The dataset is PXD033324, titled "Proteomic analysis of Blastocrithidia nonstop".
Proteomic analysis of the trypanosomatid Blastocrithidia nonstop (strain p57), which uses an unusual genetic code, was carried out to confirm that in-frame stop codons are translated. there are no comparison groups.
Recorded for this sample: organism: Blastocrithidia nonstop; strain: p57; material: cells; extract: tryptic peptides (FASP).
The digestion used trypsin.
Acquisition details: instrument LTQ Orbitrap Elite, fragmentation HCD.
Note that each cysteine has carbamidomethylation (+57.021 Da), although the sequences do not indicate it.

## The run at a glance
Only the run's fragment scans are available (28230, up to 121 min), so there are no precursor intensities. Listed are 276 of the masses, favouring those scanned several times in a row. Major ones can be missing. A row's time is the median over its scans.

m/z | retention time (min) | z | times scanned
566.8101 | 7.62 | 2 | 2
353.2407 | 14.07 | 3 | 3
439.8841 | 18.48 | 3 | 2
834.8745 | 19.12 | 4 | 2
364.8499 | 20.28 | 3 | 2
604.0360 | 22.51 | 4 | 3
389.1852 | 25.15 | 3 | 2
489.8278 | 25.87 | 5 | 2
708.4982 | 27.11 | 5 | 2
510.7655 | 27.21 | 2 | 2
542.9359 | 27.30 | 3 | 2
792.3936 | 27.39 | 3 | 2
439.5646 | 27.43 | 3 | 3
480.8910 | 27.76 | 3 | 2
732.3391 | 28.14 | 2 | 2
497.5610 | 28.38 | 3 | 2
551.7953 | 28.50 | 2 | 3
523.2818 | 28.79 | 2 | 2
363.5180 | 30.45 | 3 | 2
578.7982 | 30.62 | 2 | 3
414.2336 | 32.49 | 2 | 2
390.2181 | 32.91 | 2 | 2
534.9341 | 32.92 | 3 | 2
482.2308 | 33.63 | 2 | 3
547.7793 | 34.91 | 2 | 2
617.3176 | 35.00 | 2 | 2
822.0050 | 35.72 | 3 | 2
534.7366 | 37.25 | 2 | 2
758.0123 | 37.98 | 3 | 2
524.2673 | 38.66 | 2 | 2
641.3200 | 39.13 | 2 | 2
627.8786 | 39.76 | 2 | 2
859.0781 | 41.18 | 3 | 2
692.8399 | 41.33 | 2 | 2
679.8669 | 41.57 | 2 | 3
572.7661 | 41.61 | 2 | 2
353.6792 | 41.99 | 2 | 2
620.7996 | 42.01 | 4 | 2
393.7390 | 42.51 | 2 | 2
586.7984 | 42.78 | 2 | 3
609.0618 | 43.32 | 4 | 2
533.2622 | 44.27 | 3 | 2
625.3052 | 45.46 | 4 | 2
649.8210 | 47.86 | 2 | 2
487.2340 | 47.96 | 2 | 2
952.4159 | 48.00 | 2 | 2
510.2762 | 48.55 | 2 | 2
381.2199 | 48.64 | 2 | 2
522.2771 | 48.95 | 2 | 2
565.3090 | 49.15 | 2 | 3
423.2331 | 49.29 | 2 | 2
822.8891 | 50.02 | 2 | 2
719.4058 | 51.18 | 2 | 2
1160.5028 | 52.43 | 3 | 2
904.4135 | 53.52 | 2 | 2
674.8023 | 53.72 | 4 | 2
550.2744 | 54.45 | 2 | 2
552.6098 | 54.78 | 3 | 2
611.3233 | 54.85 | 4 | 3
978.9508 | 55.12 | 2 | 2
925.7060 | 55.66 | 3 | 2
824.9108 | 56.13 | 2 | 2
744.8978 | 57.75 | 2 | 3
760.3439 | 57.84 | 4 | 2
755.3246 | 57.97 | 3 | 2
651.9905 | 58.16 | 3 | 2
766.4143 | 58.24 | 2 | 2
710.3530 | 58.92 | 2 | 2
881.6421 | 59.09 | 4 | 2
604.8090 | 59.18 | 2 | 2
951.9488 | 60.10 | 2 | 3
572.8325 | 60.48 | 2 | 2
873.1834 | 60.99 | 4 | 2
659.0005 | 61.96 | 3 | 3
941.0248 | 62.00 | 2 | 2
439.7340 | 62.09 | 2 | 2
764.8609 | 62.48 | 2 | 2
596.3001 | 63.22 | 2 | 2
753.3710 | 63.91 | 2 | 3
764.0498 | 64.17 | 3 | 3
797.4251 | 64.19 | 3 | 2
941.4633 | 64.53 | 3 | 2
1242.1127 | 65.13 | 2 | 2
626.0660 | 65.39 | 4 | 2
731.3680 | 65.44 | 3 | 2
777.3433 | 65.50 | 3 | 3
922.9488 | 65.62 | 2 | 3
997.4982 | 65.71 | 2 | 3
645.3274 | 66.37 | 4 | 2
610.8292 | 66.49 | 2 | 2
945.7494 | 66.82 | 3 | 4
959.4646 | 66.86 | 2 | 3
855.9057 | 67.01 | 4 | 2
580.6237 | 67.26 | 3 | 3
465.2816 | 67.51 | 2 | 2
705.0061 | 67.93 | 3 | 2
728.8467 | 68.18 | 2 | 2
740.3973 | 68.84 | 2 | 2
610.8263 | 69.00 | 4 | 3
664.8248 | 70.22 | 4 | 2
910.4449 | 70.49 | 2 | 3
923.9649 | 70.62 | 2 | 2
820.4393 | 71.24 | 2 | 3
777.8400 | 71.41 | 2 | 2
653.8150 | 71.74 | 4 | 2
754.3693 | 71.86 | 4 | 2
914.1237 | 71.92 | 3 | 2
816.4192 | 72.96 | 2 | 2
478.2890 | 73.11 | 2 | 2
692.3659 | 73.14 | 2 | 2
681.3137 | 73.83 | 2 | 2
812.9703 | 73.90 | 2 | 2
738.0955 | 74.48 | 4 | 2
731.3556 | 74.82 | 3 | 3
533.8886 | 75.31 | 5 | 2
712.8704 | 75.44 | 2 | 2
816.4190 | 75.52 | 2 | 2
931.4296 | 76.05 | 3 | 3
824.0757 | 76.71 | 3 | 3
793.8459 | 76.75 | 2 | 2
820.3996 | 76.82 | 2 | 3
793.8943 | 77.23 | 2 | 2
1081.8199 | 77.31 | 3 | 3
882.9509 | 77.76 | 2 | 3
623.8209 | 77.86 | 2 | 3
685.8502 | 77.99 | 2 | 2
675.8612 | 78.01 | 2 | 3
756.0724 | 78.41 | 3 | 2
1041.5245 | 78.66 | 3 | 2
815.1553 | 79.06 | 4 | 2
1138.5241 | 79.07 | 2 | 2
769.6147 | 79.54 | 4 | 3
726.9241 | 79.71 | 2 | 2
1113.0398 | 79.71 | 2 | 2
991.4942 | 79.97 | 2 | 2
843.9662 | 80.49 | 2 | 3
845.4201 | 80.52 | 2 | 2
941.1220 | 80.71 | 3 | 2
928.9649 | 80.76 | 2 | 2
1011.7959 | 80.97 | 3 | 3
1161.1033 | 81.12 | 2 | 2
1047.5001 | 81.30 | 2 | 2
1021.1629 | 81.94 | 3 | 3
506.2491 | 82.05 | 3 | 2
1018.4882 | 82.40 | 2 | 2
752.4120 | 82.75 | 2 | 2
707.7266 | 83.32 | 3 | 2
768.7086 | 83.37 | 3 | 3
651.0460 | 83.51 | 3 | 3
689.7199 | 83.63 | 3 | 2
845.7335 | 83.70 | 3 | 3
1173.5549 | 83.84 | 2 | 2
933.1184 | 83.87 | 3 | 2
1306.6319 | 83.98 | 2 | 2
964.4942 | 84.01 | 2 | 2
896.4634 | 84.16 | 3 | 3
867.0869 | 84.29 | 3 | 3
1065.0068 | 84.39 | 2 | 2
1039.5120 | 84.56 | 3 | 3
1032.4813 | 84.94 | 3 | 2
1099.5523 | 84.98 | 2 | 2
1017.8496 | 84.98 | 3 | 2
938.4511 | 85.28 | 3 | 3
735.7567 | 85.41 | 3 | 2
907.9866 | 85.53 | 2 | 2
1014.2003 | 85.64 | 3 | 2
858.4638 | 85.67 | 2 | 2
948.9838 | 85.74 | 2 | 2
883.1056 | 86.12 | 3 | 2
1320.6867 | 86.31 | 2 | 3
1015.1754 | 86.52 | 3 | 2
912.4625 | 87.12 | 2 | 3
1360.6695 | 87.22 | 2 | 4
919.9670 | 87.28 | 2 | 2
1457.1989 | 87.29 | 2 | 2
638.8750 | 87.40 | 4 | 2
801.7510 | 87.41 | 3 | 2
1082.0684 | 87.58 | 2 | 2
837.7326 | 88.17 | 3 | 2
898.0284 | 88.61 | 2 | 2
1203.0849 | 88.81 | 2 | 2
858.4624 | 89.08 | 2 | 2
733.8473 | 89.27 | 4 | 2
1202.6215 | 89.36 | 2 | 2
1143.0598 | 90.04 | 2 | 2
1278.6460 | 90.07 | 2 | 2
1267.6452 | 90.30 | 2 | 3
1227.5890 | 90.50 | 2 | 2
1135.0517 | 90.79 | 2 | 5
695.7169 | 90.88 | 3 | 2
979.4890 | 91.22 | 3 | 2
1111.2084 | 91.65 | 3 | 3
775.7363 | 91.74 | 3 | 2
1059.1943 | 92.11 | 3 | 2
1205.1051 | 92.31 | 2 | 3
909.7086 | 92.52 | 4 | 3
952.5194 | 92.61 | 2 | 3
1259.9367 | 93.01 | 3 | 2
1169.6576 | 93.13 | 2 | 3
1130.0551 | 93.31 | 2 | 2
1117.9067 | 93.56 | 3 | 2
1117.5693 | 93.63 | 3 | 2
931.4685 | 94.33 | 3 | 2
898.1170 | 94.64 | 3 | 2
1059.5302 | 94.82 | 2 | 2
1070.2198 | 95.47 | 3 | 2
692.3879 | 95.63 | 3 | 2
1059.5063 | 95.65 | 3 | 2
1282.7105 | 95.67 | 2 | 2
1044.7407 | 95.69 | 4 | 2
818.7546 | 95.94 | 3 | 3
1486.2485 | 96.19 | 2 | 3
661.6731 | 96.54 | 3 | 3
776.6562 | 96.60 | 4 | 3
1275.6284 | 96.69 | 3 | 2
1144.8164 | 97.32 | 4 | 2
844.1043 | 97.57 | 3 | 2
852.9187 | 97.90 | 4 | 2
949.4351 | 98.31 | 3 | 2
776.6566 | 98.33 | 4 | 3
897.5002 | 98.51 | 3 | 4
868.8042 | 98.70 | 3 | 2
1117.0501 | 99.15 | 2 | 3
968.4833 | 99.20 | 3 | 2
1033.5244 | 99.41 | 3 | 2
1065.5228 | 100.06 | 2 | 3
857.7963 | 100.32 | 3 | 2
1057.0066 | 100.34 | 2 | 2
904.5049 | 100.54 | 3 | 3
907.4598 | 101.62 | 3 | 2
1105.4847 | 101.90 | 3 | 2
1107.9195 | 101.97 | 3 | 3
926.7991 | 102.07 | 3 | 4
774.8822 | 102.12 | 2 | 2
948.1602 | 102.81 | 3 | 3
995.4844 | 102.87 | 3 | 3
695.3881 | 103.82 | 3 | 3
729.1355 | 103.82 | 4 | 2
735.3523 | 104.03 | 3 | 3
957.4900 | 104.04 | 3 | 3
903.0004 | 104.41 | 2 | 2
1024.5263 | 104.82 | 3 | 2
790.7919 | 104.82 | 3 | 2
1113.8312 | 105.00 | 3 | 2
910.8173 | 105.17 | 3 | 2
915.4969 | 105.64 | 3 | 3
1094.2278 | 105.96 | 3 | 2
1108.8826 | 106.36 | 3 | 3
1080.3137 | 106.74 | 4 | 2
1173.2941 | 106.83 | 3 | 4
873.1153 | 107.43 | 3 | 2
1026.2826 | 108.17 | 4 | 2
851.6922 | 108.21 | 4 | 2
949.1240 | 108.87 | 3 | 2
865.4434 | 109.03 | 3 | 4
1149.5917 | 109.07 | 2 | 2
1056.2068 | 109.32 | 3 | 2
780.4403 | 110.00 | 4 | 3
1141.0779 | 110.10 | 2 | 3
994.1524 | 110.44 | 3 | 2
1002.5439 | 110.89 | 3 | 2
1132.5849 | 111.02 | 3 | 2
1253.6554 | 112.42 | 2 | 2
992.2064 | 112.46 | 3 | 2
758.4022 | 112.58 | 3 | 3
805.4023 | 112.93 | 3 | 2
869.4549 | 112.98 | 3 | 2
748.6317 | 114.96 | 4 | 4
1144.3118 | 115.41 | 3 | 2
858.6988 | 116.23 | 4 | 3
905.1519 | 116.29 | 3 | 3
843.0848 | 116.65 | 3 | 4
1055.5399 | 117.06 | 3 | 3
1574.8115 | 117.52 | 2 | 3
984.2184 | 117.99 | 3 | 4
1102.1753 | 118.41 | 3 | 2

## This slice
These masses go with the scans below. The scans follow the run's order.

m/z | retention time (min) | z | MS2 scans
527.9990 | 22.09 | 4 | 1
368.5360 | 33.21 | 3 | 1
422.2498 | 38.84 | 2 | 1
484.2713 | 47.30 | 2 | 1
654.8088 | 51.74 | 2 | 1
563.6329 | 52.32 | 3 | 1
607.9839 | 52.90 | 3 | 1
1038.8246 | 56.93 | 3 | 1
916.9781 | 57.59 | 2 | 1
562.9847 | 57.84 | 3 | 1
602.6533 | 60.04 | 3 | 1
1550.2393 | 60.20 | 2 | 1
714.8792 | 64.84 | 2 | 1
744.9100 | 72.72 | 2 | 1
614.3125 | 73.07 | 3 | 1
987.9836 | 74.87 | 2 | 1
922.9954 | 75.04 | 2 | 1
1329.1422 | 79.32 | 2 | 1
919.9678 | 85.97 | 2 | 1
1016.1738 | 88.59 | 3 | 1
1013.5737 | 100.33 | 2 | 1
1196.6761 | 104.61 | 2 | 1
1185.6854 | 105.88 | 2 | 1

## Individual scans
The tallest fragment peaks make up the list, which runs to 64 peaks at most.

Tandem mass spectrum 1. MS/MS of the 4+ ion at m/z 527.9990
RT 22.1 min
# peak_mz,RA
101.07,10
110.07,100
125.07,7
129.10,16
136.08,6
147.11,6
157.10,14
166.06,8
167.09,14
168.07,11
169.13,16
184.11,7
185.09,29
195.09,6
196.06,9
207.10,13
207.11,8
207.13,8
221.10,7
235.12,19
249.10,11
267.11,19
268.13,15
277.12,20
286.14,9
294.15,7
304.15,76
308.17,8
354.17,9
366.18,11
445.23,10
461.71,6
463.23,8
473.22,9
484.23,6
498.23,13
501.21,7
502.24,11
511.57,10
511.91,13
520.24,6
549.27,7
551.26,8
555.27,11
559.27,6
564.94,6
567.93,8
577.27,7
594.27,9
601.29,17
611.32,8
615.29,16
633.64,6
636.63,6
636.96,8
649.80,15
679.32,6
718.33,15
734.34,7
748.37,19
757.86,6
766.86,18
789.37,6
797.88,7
Top hit: NPVEHPHGGGNHQHIGHPST
ID confidence: 90%
Interpreted peaks: 101.07 is Imm-Q | 110.07 is Imm-H | 157.10 is int(PS-CO) | 167.09 is int(HG-CO) | 184.11 is a2+ | 185.09 is int(PS) | 195.09 is int(HG) | 207.10 is y2+ | 221.10 is y4++ | 249.10 is int(EH-H2O) | 267.11 is int(EH) | 286.14 is y3-H2O+ | 294.15 is b3-NH3+ | 304.15 is y3+ | 308.17 is int(HIG) | 366.18 is int(VEH) | 445.23 is int(HIGH) | 463.23 is int(PVEH) | 498.23 is y5+ | 511.57 is y15+++ | 511.91 is y15+++ iso1 | 555.27 is y10-H2O++ | 559.27 is b5-H2O+ | 577.27 is b5+ | 611.32 is y6+ | 649.80 is y13++ | 718.33 is y14++ | 748.37 is y7+ | 757.86 is y15-H2O++ | 766.86 is y15++

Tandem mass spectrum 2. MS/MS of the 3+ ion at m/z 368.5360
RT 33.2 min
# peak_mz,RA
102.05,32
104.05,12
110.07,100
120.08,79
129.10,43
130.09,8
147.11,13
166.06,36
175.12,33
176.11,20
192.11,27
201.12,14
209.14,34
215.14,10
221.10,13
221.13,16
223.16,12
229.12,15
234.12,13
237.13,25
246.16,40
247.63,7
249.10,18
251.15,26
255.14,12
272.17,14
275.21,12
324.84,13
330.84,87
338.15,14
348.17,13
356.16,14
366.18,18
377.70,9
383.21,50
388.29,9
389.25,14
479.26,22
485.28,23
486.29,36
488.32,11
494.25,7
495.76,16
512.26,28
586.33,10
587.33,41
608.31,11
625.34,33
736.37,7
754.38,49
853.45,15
Top hit: IHVELEHAR
ID confidence: 99%
Interpreted peaks: 102.05 is Imm-E | 110.07 is Imm-H | 175.12 is y1+ | 192.11 is y3++ | 223.16 is a2+ | 246.16 is y2+ | 247.63 is y4-H2O++ | 251.15 is b2+ | 330.84 is y8+++ | 338.15 is int(EHA) | 348.17 is int(HVE-H2O) | 366.18 is int(HVE) | 377.70 is y6++ | 383.21 is y3+ | 479.26 is b4+ | 494.25 is y4-H2O+ | 495.76 is y8++ | 512.26 is y4+ | 625.34 is y5+ | 736.37 is y6-H2O+ | 754.38 is y6+ | 853.45 is y7+

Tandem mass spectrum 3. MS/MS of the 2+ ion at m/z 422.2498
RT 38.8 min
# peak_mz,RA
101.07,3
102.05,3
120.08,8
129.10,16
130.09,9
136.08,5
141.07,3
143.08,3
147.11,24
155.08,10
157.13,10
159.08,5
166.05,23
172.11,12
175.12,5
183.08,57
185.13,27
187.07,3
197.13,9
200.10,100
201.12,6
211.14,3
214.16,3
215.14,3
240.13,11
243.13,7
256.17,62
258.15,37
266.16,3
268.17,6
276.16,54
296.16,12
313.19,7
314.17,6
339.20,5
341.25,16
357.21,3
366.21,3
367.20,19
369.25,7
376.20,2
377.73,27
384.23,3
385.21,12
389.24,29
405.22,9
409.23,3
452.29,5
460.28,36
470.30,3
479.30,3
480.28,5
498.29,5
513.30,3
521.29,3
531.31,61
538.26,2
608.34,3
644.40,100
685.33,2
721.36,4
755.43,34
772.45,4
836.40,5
Top hit: AQLAAIEK
ID confidence: 99%
Interpreted peaks: 101.07 is Imm-Q | 102.05 is Imm-E | 129.10 is y1-H2O+ | 130.09 is y1-NH3+ | 143.08 is int(AA) | 147.11 is y1+ | 157.13 is int(LA-CO) | 172.11 is a2+ | 183.08 is b2-NH3+ | 185.13 is int(LA) | 200.10 is b2+ | 215.14 is int(IE-CO) | 243.13 is int(IE) | 256.17 is int(LAA) | 258.15 is y2-H2O+ | 266.16 is y5++ | 276.16 is y2+ | 296.16 is b3-NH3+ | 313.19 is b3+ | 314.17 is int(AIE) | 366.21 is b4-H2O+ | 367.20 is b4-NH3+ | 369.25 is int(LAAI) | 377.73 is y7-H2O++ | 384.23 is b4+ | 385.21 is int(AAIE) | 389.24 is y3+ | 460.28 is y4+ | 513.30 is y5-H2O+ | 531.31 is y5+ | 644.40 is y6+ | 755.43 is y7-NH3+ | 772.45 is y7+

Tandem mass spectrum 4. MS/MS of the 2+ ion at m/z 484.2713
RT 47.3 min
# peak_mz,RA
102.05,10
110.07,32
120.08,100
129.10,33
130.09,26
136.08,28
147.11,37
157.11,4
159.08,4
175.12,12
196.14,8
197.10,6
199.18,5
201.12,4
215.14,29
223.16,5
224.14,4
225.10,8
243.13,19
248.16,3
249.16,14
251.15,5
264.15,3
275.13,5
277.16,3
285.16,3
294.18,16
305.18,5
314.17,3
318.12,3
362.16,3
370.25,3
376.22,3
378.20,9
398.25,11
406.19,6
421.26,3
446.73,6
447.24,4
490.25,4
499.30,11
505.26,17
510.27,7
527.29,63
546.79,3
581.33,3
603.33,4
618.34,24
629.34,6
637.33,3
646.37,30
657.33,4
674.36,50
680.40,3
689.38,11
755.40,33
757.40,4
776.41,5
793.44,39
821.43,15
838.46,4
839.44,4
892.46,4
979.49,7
Top hit: RQLEFFK
ID confidence: 90%
Interpreted peaks: 102.05 is Imm-E | 120.08 is Imm-F | 129.10 is y1-H2O+ | 130.09 is y1-NH3+ | 147.11 is y1+ | 215.14 is int(LE-CO) | 243.13 is int(LE) | 264.15 is b4++ | 277.16 is y2-NH3+ | 285.16 is b2+ | 294.18 is y2+ | 370.25 is a3+ | 398.25 is b3+ | 499.30 is a4+ | 510.27 is b4-NH3+ | 527.29 is b4+ | 646.37 is a5+ | 657.33 is b5-NH3+ | 674.36 is b5+ | 793.44 is a6+ | 821.43 is b6+

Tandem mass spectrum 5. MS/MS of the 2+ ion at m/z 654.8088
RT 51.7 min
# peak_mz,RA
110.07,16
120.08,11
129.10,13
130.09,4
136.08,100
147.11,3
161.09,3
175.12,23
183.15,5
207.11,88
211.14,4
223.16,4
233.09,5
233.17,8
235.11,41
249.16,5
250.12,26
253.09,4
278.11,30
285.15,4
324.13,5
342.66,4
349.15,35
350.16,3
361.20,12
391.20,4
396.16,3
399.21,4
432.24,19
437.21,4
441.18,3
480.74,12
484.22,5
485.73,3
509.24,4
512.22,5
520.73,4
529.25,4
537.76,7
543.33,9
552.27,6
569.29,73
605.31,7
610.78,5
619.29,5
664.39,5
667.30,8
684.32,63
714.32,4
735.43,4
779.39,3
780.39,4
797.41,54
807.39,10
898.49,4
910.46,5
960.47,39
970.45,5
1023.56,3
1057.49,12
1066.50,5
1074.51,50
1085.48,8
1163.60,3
Top hit: AYNYLDHAWR
ID confidence: 99%
Interpreted peaks: 110.07 is Imm-H | 136.08 is Imm-Y | 175.12 is y1+ | 207.11 is a2+ | 235.11 is b2+ | 250.12 is int(YN-CO) | 253.09 is int(DH) | 278.11 is int(YN) | 324.13 is int(DHA) | 342.66 is y5++ | 349.15 is b3+ | 361.20 is y2+ | 391.20 is int(NYL) | 399.21 is y6++ | 432.24 is y3+ | 437.21 is int(LDHA) | 441.18 is int(YNY) | 480.74 is y7++ | 484.22 is a4+ | 512.22 is b4+ | 529.25 is y8-NH3++ | 537.76 is y8++ | 552.27 is y4-NH3+ | 569.29 is y4+ | 610.78 is y9-NH3++ | 619.29 is y9++ | 667.30 is y5-NH3+ | 684.32 is y5+ | 779.39 is y6-H2O+ | 797.41 is y6+ | 960.47 is y7+ | 1057.49 is y8-NH3+ | 1074.51 is y8+

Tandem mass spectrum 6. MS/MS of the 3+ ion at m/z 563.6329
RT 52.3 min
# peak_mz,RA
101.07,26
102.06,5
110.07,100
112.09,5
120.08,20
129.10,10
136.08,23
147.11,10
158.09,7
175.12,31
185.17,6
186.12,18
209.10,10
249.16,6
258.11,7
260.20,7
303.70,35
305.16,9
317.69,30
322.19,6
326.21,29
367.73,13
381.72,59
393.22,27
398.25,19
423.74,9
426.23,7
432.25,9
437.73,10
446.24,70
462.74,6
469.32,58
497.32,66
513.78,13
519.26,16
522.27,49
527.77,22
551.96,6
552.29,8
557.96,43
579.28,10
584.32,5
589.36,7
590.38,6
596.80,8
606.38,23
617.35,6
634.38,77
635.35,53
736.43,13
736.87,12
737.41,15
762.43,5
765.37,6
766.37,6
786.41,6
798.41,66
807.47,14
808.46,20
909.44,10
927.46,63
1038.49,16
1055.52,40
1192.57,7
Top hit: RLQVHQEYLEAFR
ID confidence: 99%
Interpreted peaks: 101.07 is Imm-Q | 102.06 is Imm-E | 110.07 is Imm-H | 112.09 is Imm-R-NH3 | 120.08 is Imm-F | 136.08 is Imm-Y | 158.09 is y1-NH3+ | 175.12 is y1+ | 249.16 is b4++ | 258.11 is int(QE) | 305.16 is y2-NH3+ | 317.69 is b5++ | 322.19 is y2+ | 381.72 is b6++ | 393.22 is y3+ | 398.25 is b3+ | 437.73 is b7-NH3++ | 446.24 is b7++ | 469.32 is a4+ | 497.32 is b4+ | 519.26 is b8-NH3++ | 522.27 is y4+ | 527.77 is b8++ | 557.96 is precursor-NH3+++ | 584.32 is b9++ | 596.80 is y9++ | 606.38 is a5+ | 617.35 is b5-NH3+ | 634.38 is b5+ | 635.35 is y5+ | 762.43 is b6+ | 798.41 is y6+ | 909.44 is y7-H2O+ | 927.46 is y7+ | 1038.49 is y8-NH3+ | 1055.52 is y8+ | 1192.57 is y9+

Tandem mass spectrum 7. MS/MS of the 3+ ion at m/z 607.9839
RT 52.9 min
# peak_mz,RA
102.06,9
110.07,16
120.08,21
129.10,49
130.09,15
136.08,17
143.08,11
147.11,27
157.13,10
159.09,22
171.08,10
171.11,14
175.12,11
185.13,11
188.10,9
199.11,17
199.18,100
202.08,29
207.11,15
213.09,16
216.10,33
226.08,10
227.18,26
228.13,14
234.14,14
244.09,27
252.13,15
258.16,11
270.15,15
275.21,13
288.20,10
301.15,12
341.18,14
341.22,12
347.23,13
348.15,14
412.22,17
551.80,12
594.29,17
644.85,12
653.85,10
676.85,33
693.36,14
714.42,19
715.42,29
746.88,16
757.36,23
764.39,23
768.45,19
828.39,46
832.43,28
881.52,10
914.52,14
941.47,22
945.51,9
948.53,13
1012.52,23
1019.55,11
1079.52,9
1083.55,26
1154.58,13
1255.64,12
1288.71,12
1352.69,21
Top hit: IINEPTAAAIAYGM[+15.9949]DKK
ID confidence: 99%
Interpreted peaks: 102.06 is Imm-E | 129.10 is y1-H2O+ | 130.09 is y1-NH3+ | 136.08 is Imm-Y | 147.11 is y1+ | 199.18 is a2+ | 227.18 is b2+ | 252.13 is int(PTA-H2O) | 270.15 is int(PTA) | 275.21 is y2+ | 341.18 is int(PTAA) | 341.22 is b3+ | 412.22 is int(PTAAA) | 594.29 is y5+ | 644.85 is y13-CH4SO++ | 676.85 is y13++ | 693.36 is y6-CH4SO+ | 757.36 is y6+ | 764.39 is y7-CH4SO+ | 828.39 is y7+ | 941.47 is y8+ | 1012.52 is y9+ | 1019.55 is y10-CH4SO+ | 1083.55 is y10+ | 1154.58 is y11+ | 1255.64 is y12+ | 1352.69 is y13+

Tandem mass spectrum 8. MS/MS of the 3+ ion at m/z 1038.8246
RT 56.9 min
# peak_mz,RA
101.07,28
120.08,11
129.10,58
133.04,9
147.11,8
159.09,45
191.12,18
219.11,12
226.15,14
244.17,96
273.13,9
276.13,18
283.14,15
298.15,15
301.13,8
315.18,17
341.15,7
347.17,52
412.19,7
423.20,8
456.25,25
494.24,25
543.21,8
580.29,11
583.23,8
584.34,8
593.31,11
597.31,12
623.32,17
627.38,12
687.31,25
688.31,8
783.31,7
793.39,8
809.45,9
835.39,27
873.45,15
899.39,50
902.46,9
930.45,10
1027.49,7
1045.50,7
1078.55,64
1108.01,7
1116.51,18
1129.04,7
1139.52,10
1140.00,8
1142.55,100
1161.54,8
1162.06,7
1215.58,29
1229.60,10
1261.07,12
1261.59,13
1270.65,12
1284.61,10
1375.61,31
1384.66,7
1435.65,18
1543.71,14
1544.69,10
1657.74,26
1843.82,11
Top hit: AFQFVAEHGEVCPANWKPGDAAM[+15.9949]KPDPK selected as M+1
ID confidence: 99%
Interpreted peaks: 101.07 is Imm-Q | 120.08 is Imm-F | 129.10 is y1-H2O+ | 133.04 is Imm-C(cam) | 147.11 is y1+ | 159.09 is Imm-W | 191.12 is a2+ | 219.11 is b2+ | 226.15 is y2-H2O+ | 244.17 is y2+ | 273.13 is int(NW-CO) | 276.13 is int(FQ) | 283.14 is int(PAN) | 301.13 is int(NW) | 315.18 is int(WK) | 341.15 is int(PGDA) | 347.17 is b3+ | 423.20 is int(HGEV) | 456.25 is y4+ | 494.24 is b4+ | 584.34 is y5+ | 593.31 is b5+ | 597.31 is int(PANWK) | 688.31 is b12++ | 793.39 is b7+ | 809.45 is y8-CH4SO+ | 873.45 is y8+ | 930.45 is b8+ | 1027.49 is y10-H2O+ | 1045.50 is y10+ | 1078.55 is y11-CH4SO+ | 1116.51 is b10+ | 1142.55 is y11+ | 1215.58 is b11+ | 1261.07 is y23++ | 1270.65 is y12+ | 1375.61 is b12+ | 1435.65 is b26++ | 1543.71 is b14+ | 1657.74 is b15+ | 1843.82 is b16+

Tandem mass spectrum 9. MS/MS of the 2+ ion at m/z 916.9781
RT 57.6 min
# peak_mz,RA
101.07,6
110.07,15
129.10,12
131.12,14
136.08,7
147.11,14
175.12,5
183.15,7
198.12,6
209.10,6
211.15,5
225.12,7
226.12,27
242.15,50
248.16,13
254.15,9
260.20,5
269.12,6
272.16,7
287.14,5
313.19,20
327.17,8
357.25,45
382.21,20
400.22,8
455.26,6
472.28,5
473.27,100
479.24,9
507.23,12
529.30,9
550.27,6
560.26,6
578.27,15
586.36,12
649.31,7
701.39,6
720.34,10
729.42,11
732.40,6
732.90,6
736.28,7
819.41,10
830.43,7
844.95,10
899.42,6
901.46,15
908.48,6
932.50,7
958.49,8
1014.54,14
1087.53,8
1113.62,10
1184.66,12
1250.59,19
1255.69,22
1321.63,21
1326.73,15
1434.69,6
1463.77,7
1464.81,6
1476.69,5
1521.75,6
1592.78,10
Top hit: GSPQHAAAVIGDTVGDPLK
ID confidence: 99%
Interpreted peaks: 101.07 is Imm-Q | 110.07 is Imm-H | 129.10 is y1-H2O+ | 147.11 is y1+ | 242.15 is int(AAV) | 260.20 is y2+ | 313.19 is int(AAAV) | 357.25 is y3+ | 472.28 is y4+ | 479.24 is a5+ | 507.23 is b5+ | 529.30 is y5+ | 550.27 is a6+ | 560.26 is b6-H2O+ | 578.27 is b6+ | 649.31 is b7+ | 720.34 is b8+ | 729.42 is y7+ | 732.40 is y15++ | 732.90 is y15++ iso1 | 819.41 is b9+ | 844.95 is y17++ | 901.46 is y9+ | 908.48 is precursor-NH3++ | 932.50 is b10+ | 1014.54 is y10+ | 1087.53 is b12-NH3+ | 1113.62 is y11+ | 1184.66 is y12+ | 1255.69 is y13+ | 1326.73 is y14+ | 1463.77 is y15+ | 1476.69 is b16+

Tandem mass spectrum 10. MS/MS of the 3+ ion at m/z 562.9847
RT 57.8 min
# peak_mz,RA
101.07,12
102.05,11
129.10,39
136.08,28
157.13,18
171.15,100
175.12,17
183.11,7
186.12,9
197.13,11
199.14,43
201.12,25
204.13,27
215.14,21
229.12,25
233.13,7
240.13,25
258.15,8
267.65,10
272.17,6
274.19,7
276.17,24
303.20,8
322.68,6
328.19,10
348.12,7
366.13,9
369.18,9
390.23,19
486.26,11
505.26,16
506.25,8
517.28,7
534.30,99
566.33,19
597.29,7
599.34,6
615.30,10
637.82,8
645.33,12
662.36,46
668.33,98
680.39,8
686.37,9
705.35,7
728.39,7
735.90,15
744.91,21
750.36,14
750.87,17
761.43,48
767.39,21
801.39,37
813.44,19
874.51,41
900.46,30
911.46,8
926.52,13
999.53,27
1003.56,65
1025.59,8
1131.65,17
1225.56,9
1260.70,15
Top hit: VVEVEKEIVQPYVR
ID confidence: 99%
Interpreted peaks: 101.07 is Imm-Q | 102.05 is Imm-E | 136.08 is Imm-Y | 171.15 is a2+ | 175.12 is y1+ | 199.14 is b2+ | 201.12 is int(VE-CO) | 229.12 is int(VE) | 240.13 is int(EK-H2O) | 258.15 is int(EK) | 267.65 is y4++ | 274.19 is y2+ | 328.19 is b3+ | 486.26 is int(EVEK) | 517.28 is y4-NH3+ | 534.30 is y4+ | 566.33 is y9++ | 645.33 is y5-NH3+ | 662.36 is y5+ | 680.39 is y11++ | 735.90 is y12-H2O++ | 744.91 is y12++ | 761.43 is y6+ | 813.44 is b7+ | 874.51 is y7+ | 926.52 is b8+ | 1003.56 is y8+ | 1025.59 is b9+ | 1131.65 is y9+ | 1260.70 is y10+

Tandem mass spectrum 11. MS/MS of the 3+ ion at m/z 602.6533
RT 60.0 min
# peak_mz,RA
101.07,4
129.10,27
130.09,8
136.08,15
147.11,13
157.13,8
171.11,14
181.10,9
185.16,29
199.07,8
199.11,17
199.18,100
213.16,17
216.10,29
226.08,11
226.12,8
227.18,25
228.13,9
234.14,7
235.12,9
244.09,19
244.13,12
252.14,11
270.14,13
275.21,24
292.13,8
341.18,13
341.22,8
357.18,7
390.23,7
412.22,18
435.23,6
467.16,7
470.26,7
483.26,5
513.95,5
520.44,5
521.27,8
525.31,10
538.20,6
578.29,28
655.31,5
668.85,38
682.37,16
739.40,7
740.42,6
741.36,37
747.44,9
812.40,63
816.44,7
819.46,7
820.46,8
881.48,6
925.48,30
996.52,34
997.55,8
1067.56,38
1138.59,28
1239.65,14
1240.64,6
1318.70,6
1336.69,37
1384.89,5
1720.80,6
Against scan 7, the neutral mass is about 15.99 Da lighter. Shared peaks include scan 7's b2+, b3+, y1+ and y2+. Moved by the same mass: scan 7's y5+ to 578.29, y6+ to 741.36, y7+ to 812.40, y8+ to 925.48, y9+ to 996.52.
Top hit: IINEPTAAAIAYGMDKK
ID confidence: 99%
Interpreted peaks: 129.10 is y1-H2O+ | 130.09 is y1-NH3+ | 136.08 is Imm-Y | 147.11 is y1+ | 171.11 is int(PT-CO) | 181.10 is int(PT-H2O) | 199.11 is int(PT) | 199.18 is a2+ | 216.10 is int(NE-CO) | 226.08 is int(NE-H2O) | 227.18 is b2+ | 228.13 is int(IN) | 244.09 is int(NE) | 244.13 is int(DK) | 252.14 is y4-H2O++ | 270.14 is int(PTA) | 275.21 is y2+ | 292.13 is int(AYG) | 341.18 is int(PTAA) | 341.22 is b3+ | 357.18 is int(INE) | 390.23 is y3+ | 412.22 is int(PTAAA) | 467.16 is int(YGMD) | 470.26 is b4+ | 521.27 is y4+ | 525.31 is int(PTAAAI) | 578.29 is y5+ | 668.85 is y13++ | 739.40 is b7+ | 741.36 is y6+ | 812.40 is y7+ | 881.48 is b9+ | 925.48 is y8+ | 996.52 is y9+ | 1067.56 is y10+ | 1138.59 is y11+ | 1239.65 is y12+ | 1318.70 is y13-H2O+ | 1336.69 is y13+

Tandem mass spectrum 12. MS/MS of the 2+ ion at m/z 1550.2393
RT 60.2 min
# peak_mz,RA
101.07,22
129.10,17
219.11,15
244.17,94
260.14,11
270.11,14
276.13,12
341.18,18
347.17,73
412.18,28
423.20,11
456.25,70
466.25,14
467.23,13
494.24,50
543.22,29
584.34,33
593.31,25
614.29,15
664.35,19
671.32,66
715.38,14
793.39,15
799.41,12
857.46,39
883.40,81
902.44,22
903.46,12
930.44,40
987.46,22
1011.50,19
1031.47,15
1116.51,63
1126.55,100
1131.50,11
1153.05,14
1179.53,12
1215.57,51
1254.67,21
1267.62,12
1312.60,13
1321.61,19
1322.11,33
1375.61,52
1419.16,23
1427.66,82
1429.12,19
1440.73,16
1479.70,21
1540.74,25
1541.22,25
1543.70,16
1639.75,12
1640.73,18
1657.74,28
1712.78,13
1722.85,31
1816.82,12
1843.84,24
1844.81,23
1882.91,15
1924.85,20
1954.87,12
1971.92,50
Top hit: AFQFVAEHGEVCPANWKPGDAAMKPDPK selected as M+2
ID confidence: 99%
Interpreted peaks: 101.07 is Imm-Q | 129.10 is y1-H2O+ | 219.11 is b2+ | 244.17 is y2+ | 260.14 is int(MK) | 270.11 is int(PGD) | 276.13 is int(FQ) | 341.18 is y3-H2O+ | 347.17 is b3+ | 412.18 is int(PGDAA) | 423.20 is int(FQF) | 456.25 is y4+ | 466.25 is a4+ | 494.24 is b4+ | 584.34 is y5+ | 593.31 is b5+ | 664.35 is b6+ | 715.38 is y6+ | 793.39 is b7+ | 857.46 is y8+ | 930.44 is b8+ | 987.46 is b9+ | 1011.50 is y10-H2O+ | 1116.51 is b10+ | 1126.55 is y11+ | 1153.05 is y21++ | 1215.57 is b11+ | 1254.67 is y12+ | 1312.60 is b24-H2O++ | 1321.61 is b24++ | 1322.11 is b24++ iso1 | 1375.61 is b12+ | 1419.16 is b26-NH3++ | 1427.66 is b26++ | 1440.73 is y13+ | 1540.74 is precursor-NH3++ | 1543.70 is b14+ | 1639.75 is b15-H2O+ | 1640.73 is b15-NH3+ | 1657.74 is b15+ | 1722.85 is y16+ | 1843.84 is b16+ | 1882.91 is y17+ | 1954.87 is b17-NH3+ | 1971.92 is b17+

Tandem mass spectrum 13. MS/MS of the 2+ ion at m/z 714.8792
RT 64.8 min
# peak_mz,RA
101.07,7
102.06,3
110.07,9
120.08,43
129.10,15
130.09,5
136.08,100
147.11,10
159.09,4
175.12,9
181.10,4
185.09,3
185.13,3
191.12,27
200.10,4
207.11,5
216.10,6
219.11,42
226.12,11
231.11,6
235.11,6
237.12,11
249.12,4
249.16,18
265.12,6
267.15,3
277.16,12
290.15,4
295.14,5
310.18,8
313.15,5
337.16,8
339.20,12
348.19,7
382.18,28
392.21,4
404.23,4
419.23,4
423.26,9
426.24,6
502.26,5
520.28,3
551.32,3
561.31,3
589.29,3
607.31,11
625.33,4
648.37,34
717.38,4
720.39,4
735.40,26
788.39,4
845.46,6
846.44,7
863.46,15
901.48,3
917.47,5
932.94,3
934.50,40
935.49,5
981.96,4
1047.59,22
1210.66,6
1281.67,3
Top hit: FAYLAQSPQLYK
ID confidence: 99%
Interpreted peaks: 101.07 is Imm-Q | 120.08 is Imm-F | 129.10 is y1-H2O+ | 130.09 is y1-NH3+ | 136.08 is Imm-Y | 147.11 is y1+ | 185.09 is int(SP) | 185.13 is int(LA) | 191.12 is a2+ | 200.10 is int(AQ) | 207.11 is int(AY-CO) | 216.10 is int(QS) | 219.11 is b2+ | 226.12 is int(PQ) | 235.11 is int(AY) | 249.16 is int(YL-CO) | 277.16 is int(YL) | 310.18 is y2+ | 313.15 is int(QSP) | 339.20 is int(PQL) | 348.19 is int(AYL) | 382.18 is b3+ | 419.23 is int(AYLA) | 423.26 is y3+ | 426.24 is int(SPQL) | 502.26 is int(PQLY) | 551.32 is y4+ | 648.37 is y5+ | 735.40 is y6+ | 845.46 is y7-H2O+ | 846.44 is y7-NH3+ | 863.46 is y7+ | 917.47 is y8-NH3+ | 934.50 is y8+ | 1047.59 is y9+ | 1210.66 is y10+ | 1281.67 is y11+

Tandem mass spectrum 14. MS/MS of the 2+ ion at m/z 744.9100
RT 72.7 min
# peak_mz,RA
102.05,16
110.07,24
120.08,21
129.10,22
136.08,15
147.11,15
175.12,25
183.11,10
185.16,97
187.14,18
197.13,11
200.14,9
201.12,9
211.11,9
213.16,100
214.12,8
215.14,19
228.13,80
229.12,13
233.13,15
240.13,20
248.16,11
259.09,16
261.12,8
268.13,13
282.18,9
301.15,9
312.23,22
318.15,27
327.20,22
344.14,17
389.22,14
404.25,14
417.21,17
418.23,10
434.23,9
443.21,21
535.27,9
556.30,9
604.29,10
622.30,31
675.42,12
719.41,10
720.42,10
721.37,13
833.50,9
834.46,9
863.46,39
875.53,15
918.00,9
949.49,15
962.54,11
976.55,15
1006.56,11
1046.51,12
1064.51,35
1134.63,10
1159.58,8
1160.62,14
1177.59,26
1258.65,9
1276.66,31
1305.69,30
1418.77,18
Top hit: VIVIDDLVSTGETK
ID confidence: 40%
Alternatives: VVIIDDLVSTGETK, 30%
Two adjacent residues could be the other way round.
Interpreted peaks for the first candidate: 102.05 is Imm-E | 129.10 is y1-H2O+ | 147.11 is y1+ | 185.16 is a2+ | 213.16 is b2+ | 248.16 is y2+ | 312.23 is b3+ | 344.14 is int(IDD) | 434.23 is y4+ | 443.21 is int(VIDD) | 535.27 is y5+ | 604.29 is y6-H2O+ | 622.30 is y6+ | 721.37 is y7+ | 834.46 is y8+ | 949.49 is y9+ | 1046.51 is y10-H2O+ | 1064.51 is y10+ | 1159.58 is y11-H2O+ | 1177.59 is y11+ | 1258.65 is y12-H2O+ | 1276.66 is y12+

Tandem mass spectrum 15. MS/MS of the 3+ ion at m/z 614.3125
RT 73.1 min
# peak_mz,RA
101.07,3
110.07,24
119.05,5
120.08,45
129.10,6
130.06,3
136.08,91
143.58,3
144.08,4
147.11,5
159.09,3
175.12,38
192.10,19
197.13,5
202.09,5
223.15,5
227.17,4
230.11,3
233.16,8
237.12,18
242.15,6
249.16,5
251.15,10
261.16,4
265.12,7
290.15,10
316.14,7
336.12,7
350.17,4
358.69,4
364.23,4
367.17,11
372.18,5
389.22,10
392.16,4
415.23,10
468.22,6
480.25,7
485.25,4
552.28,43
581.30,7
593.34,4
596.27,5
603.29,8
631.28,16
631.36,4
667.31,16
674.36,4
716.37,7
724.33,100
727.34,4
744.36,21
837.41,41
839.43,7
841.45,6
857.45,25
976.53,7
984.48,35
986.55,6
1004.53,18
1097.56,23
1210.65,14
Top hit: YTTQHLLFLGDYVDR
ID confidence: 99%
Interpreted peaks: 101.07 is Imm-Q | 110.07 is Imm-H | 120.08 is Imm-F | 136.08 is Imm-Y | 175.12 is y1+ | 223.15 is int(HL-CO) | 227.17 is int(LL) | 230.11 is int(TQ) | 233.16 is int(LF-CO) | 237.12 is a2+ | 251.15 is int(HL) | 261.16 is int(LF) | 265.12 is b2+ | 290.15 is y2+ | 316.14 is b5++ | 336.12 is int(GDY) | 364.23 is int(HLL) | 367.17 is int(TQH) | 372.18 is y3-NH3+ | 389.22 is y3+ | 468.22 is int(TTQH) | 480.25 is int(TQHL) | 552.28 is y4+ | 603.29 is a5+ | 631.28 is b5+ | 667.31 is y5+ | 674.36 is y11++ | 716.37 is a6+ | 724.33 is y6+ | 727.34 is b6-NH3+ | 744.36 is b6+ | 837.41 is y7+ | 839.43 is y14++ | 857.45 is b7+ | 976.53 is a8+ | 984.48 is y8+ | 1004.53 is b8+ | 1097.56 is y9+ | 1210.65 is y10+

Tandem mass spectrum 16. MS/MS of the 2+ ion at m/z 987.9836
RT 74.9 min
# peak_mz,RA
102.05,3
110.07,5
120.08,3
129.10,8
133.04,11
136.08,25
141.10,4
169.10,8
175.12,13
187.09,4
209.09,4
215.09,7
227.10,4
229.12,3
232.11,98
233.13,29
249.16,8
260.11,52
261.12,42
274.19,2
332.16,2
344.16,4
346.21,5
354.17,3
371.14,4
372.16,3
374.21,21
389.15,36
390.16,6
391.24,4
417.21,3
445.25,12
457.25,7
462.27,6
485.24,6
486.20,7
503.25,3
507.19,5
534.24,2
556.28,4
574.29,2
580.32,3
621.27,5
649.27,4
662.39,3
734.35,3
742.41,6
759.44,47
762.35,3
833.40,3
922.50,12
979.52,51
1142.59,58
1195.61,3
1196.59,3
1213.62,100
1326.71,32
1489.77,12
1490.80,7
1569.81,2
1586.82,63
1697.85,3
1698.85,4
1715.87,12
Top hit: CVEPYIAYGYPSLSTVR
ID confidence: 99%
Interpreted peaks: 102.05 is Imm-E | 133.04 is a1+ | 136.08 is Imm-Y | 175.12 is y1+ | 209.09 is int(EP-H2O) | 227.10 is int(EP) | 229.12 is int(VE) | 232.11 is a2+ | 233.13 is int(PY-CO) | 260.11 is b2+ | 261.12 is int(PY) | 274.19 is y2+ | 371.14 is b3-H2O+ | 374.21 is int(PYI) | 389.15 is b3+ | 462.27 is y4+ | 486.20 is b4+ | 503.25 is int(EPYI) | 621.27 is a5+ | 649.27 is b5+ | 662.39 is y6+ | 734.35 is a6+ | 742.41 is y7-NH3+ | 759.44 is y7+ | 762.35 is b6+ | 833.40 is b7+ | 922.50 is y8+ | 979.52 is y9+ | 1142.59 is y10+ | 1195.61 is y11-H2O+ | 1196.59 is y11-NH3+ | 1213.62 is y11+ | 1326.71 is y12+ | 1489.77 is y13+ | 1586.82 is y14+ | 1697.85 is y15-H2O+ | 1698.85 is y15-NH3+ | 1715.87 is y15+

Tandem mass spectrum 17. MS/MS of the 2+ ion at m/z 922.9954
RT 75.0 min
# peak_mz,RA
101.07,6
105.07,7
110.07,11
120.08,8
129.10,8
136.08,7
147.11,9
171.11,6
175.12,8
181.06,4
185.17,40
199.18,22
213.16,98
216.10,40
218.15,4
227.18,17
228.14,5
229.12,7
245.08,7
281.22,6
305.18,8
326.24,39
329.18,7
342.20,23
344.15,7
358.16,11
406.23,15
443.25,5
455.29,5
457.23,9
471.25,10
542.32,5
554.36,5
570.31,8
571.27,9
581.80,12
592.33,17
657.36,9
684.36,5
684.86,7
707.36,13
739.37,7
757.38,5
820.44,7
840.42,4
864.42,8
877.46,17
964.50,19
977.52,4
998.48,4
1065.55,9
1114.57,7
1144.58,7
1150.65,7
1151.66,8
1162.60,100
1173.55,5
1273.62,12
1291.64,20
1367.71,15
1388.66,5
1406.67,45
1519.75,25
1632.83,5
Top hit: VLLLDEPTSGLDSVTSAK
ID confidence: 99%
Interpreted peaks: 129.10 is y1-H2O+ | 147.11 is y1+ | 171.11 is int(GL) | 185.17 is a2+ | 199.18 is int(LL-CO) | 213.16 is b2+ | 218.15 is y2+ | 227.18 is int(LL) | 229.12 is int(LD) | 245.08 is int(DE) | 305.18 is y3+ | 326.24 is b3+ | 342.20 is int(LLD) | 358.16 is int(LDE) | 406.23 is y4+ | 455.29 is int(LLLD) | 471.25 is int(LLDE) | 554.36 is b5+ | 571.27 is int(PTSGLD) | 581.80 is y12++ | 592.33 is y6+ | 707.36 is y7+ | 820.44 is y8+ | 877.46 is y9+ | 964.50 is y10+ | 1065.55 is y11+ | 1144.58 is y12-H2O+ | 1162.60 is y12+ | 1273.62 is y13-H2O+ | 1291.64 is y13+ | 1388.66 is y14-H2O+ | 1406.67 is y14+ | 1519.75 is y15+ | 1632.83 is y16+

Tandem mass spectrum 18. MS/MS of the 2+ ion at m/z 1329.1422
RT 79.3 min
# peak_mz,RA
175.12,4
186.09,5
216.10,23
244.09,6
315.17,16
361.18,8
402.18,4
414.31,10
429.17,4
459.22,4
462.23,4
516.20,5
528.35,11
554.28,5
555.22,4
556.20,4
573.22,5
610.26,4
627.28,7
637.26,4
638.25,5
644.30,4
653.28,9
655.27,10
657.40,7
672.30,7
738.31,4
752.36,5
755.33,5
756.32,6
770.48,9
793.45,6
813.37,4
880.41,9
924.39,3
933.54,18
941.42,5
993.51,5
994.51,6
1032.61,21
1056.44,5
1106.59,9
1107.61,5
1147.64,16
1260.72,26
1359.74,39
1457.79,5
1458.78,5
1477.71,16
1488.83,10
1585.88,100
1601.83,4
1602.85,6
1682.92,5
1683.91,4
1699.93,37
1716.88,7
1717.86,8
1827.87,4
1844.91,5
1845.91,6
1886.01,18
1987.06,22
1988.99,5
Top hit: SQVFSTYQDNQPGVLIQVYEGER
ID confidence: 99%
Interpreted peaks: 175.12 is y1+ | 216.10 is b2+ | 315.17 is b3+ | 361.18 is y3+ | 462.23 is b4+ | 653.28 is y5+ | 752.36 is y6+ | 813.37 is b7+ | 880.41 is y7+ | 993.51 is y8+ | 994.51 is y8+ iso1 | 1056.44 is b9+ | 1106.59 is y9+ | 1359.74 is y12+ | 1601.83 is y14+ | 1716.88 is y15+ | 1827.87 is y16-NH3+ | 1844.91 is y16+ | 1845.91 is y16+ iso1

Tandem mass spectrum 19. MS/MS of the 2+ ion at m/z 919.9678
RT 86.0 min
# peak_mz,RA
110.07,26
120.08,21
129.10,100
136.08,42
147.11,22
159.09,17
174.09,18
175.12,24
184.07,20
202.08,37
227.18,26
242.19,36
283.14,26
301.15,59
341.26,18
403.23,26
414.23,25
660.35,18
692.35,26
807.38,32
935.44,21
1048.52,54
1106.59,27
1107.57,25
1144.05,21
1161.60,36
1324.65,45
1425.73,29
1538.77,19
Top hit: NSVLTYLLQDSMAGQAK
ID confidence: 99%
Interpreted peaks: 129.10 is y1-H2O+ | 136.08 is Imm-Y | 147.11 is y1+ | 174.09 is a2+ | 184.07 is b2-H2O+ | 202.08 is b2+ | 227.18 is int(LL) | 283.14 is b3-H2O+ | 301.15 is b3+ | 403.23 is y4+ | 414.23 is b4+ | 660.35 is b6-H2O+ | 692.35 is y7+ | 807.38 is y8+ | 935.44 is y9+ | 1048.52 is y10+ | 1161.60 is y11+ | 1324.65 is y12+ | 1425.73 is y13+ | 1538.77 is y14+

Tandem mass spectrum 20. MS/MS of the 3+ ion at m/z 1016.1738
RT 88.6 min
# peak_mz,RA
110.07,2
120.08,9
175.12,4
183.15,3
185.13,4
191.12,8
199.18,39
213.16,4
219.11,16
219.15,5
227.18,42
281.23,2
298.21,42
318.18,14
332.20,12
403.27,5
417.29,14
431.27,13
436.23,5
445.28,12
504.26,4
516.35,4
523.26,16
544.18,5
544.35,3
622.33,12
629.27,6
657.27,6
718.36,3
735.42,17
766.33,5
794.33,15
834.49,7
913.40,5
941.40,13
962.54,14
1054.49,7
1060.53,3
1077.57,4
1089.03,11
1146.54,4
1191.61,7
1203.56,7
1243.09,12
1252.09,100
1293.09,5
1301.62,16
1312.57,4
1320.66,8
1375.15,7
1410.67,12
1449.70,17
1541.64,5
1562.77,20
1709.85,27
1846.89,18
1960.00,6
Top hit: IIAFVPNDGCLHFIEENDQVLVSGFGR
ID confidence: 99%
Interpreted peaks: 110.07 is Imm-H | 120.08 is Imm-F | 175.12 is y1+ | 185.13 is int(IA) | 191.12 is int(AF-CO) | 199.18 is a2+ | 213.16 is int(VL) | 219.11 is int(AF) | 227.18 is b2+ | 298.21 is b3+ | 318.18 is int(AFV) | 332.20 is int(IAF) | 417.29 is a4+ | 431.27 is int(IAFV) | 436.23 is y4+ | 445.28 is b4+ | 516.35 is a5+ | 523.26 is y5+ | 544.18 is int(PNDGC) | 544.35 is b5+ | 622.33 is y6+ | 657.27 is int(PNDGCL) | 735.42 is y7+ | 834.49 is y8+ | 962.54 is y9+ | 1077.57 is y10+ | 1089.03 is y19++ | 1146.54 is y20++ | 1191.61 is y11+ | 1203.56 is y21++ | 1243.09 is y22-H2O++ | 1252.09 is y22++ | 1293.09 is y23-NH3++ | 1301.62 is y23++ | 1320.66 is y12+ | 1375.15 is y24++ | 1410.67 is y25++ | 1449.70 is y13+ | 1562.77 is y14+ | 1709.85 is y15+ | 1846.89 is y16+ | 1960.00 is y17+

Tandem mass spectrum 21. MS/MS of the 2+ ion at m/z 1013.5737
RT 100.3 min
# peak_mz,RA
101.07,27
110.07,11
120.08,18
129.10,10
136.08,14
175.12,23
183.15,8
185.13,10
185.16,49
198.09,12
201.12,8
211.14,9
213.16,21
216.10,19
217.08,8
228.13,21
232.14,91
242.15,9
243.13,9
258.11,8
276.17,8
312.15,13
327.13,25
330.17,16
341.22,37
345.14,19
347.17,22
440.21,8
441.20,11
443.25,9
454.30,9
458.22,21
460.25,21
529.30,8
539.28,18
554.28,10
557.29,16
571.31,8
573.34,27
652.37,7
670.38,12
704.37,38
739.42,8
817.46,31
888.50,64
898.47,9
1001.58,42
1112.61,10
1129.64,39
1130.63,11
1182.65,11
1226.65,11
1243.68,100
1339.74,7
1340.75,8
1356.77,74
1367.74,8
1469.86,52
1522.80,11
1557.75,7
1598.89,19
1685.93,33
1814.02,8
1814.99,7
Top hit: LVQSELLNQLALMLLDGR
ID confidence: 99%
Interpreted peaks: 101.07 is Imm-Q | 175.12 is y1+ | 185.13 is int(LA) | 185.16 is a2+ | 198.09 is int(QS-H2O) | 213.16 is b2+ | 216.10 is int(QS) | 217.08 is int(SE) | 228.13 is int(VQ) | 232.14 is y2+ | 242.15 is int(QL) | 243.13 is int(EL) | 312.15 is int(SEL-H2O) | 327.13 is int(QSE-H2O) | 330.17 is int(SEL) | 341.22 is b3+ | 345.14 is int(QSE) | 347.17 is y3+ | 443.25 is int(SELL) | 458.22 is int(QSEL) | 460.25 is y4+ | 529.30 is a5+ | 539.28 is b5-H2O+ | 557.29 is b5+ | 573.34 is y5+ | 652.37 is b6-H2O+ | 670.38 is b6+ | 704.37 is y6+ | 817.46 is y7+ | 888.50 is y8+ | 1001.58 is y9+ | 1112.61 is y10-NH3+ | 1129.64 is y10+ | 1226.65 is y11-NH3+ | 1243.68 is y11+ | 1339.74 is y12-NH3+ | 1340.75 is y12-NH3+ iso1 | 1356.77 is y12+ | 1469.86 is y13+ | 1598.89 is y14+ | 1685.93 is y15+

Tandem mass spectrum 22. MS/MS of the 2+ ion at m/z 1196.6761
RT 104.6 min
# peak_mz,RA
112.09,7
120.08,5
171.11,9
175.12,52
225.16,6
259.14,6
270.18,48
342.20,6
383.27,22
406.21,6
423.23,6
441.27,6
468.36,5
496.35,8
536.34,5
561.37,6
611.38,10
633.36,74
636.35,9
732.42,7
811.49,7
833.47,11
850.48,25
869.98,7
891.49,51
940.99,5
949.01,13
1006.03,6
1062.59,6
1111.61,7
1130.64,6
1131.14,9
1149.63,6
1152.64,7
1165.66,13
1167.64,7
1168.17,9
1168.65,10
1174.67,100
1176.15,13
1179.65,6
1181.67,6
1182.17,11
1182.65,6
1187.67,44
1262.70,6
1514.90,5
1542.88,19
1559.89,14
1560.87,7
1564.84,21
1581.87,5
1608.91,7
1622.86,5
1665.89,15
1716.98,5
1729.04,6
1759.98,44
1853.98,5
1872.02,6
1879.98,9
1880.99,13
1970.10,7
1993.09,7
Top hit: GLVLLDVTPLSLGIETLGGVFTR + a sodium ion in place of a proton (+21.982 Da) (site open)
ID confidence: 90%
Interpreted peaks: 112.09 is Imm-R-NH3 | 120.08 is Imm-F | 171.11 is b2+ | 175.12 is y1+ | 259.14 is y2-NH3+ | 270.18 is b3+ | 383.27 is b4+ | 406.21 is y3-NH3+ | 423.23 is y3+ | 468.36 is a5+ | 496.35 is b5+ | 633.36 is b6+ | 636.35 is y6+ | 732.42 is b7+ | 833.47 is b8+ | 850.48 is y8+ | 949.01 is y18++ | 1111.61 is y21++ | 1130.64 is b11+ | 1149.63 is y11+ | 1168.17 is y22++ | 1187.67 is precursor-H2O++ | 1262.70 is y12+ | 1542.88 is b15+ | 1559.89 is y15+ | 1759.98 is y17+ | 1879.98 is y18-NH3+ | 1880.99 is y18-NH3+ iso1 | 1970.10 is b20+ | 1993.09 is y19-NH3+

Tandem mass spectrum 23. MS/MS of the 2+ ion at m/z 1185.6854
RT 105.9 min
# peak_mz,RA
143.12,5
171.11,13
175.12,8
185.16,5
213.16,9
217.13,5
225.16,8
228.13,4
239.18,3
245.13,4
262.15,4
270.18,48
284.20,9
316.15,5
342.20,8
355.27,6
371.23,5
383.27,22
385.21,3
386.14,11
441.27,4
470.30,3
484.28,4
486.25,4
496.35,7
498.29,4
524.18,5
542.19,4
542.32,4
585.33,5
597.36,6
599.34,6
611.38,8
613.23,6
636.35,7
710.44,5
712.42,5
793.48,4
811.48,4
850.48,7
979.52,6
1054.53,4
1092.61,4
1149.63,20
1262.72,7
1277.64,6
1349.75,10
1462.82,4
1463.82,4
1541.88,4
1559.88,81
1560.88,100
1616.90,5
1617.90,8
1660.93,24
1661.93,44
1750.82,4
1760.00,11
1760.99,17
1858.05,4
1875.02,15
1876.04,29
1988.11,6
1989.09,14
Against scan 22, the neutral mass is about 21.98 Da lighter. Recurring here: that scan's b5+, y1+, y6+, y8+, y11+, y12+, y15+ and y17+. Moved by the same mass: scan 22's b6+ to 611.38, b7+ to 710.44.
Top hit: GLVLLDVTPLSLGIETLGGVFTR
ID confidence: 99%
Interpreted peaks: 143.12 is a2+ | 171.11 is b2+ | 175.12 is y1+ | 185.16 is int(LV-CO) | 213.16 is int(LV) | 228.13 is int(LGG) | 270.18 is b3+ | 284.20 is int(LGI) | 316.15 is int(DVT) | 342.20 is int(LLD) | 355.27 is a4+ | 371.23 is int(LSLG) | 383.27 is b4+ | 441.27 is int(VLLD) | 496.35 is b5+ | 611.38 is b6+ | 636.35 is y6+ | 710.44 is b7+ | 793.48 is b8-H2O+ | 850.48 is y8+ | 979.52 is y9+ | 1092.61 is y10+ | 1149.63 is y11+ | 1262.72 is y12+ | 1349.75 is y13+ | 1462.82 is y14+ | 1463.82 is y14+ iso1 | 1541.88 is y15-H2O+ | 1559.88 is y15+ | 1560.88 is y15+ iso1 | 1660.93 is y16+ | 1661.93 is y16+ iso1 | 1760.00 is y17+ | 1760.99 is y17+ iso1 | 1875.02 is y18+ | 1988.11 is y19+

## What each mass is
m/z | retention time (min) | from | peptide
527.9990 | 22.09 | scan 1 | NPVEHPHGGGNHQHIGHPST
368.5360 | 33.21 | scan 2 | IHVELEHAR
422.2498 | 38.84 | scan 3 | AQLAAIEK
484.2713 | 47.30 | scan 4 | RQLEFFK
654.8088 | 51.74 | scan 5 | AYNYLDHAWR
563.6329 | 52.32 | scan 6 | RLQVHQEYLEAFR
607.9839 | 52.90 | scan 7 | IINEPTAAAIAYGM[+15.9949]DKK
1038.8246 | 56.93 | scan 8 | AFQFVAEHGEVCPANWKPGDAAM[+15.9949]KPDPK selected as M+1
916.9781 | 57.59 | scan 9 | GSPQHAAAVIGDTVGDPLK
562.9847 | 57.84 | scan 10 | VVEVEKEIVQPYVR
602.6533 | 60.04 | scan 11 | IINEPTAAAIAYGMDKK
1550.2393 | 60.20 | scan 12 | AFQFVAEHGEVCPANWKPGDAAMKPDPK selected as M+2
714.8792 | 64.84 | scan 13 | FAYLAQSPQLYK
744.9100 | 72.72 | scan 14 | VIVIDDLVSTGETK (only a guess)
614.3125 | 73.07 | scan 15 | YTTQHLLFLGDYVDR
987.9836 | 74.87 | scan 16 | CVEPYIAYGYPSLSTVR
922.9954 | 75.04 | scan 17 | VLLLDEPTSGLDSVTSAK
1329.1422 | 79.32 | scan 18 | SQVFSTYQDNQPGVLIQVYEGER
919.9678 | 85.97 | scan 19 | NSVLTYLLQDSMAGQAK
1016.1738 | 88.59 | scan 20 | IIAFVPNDGCLHFIEENDQVLVSGFGR
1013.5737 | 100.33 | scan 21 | LVQSELLNQLALMLLDGR
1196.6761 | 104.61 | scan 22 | GLVLLDVTPLSLGIETLGGVFTR and a sodium ion in place of a proton (+21.982 Da), position not fixed by the fragments
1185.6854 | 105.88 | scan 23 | GLVLLDVTPLSLGIETLGGVFTR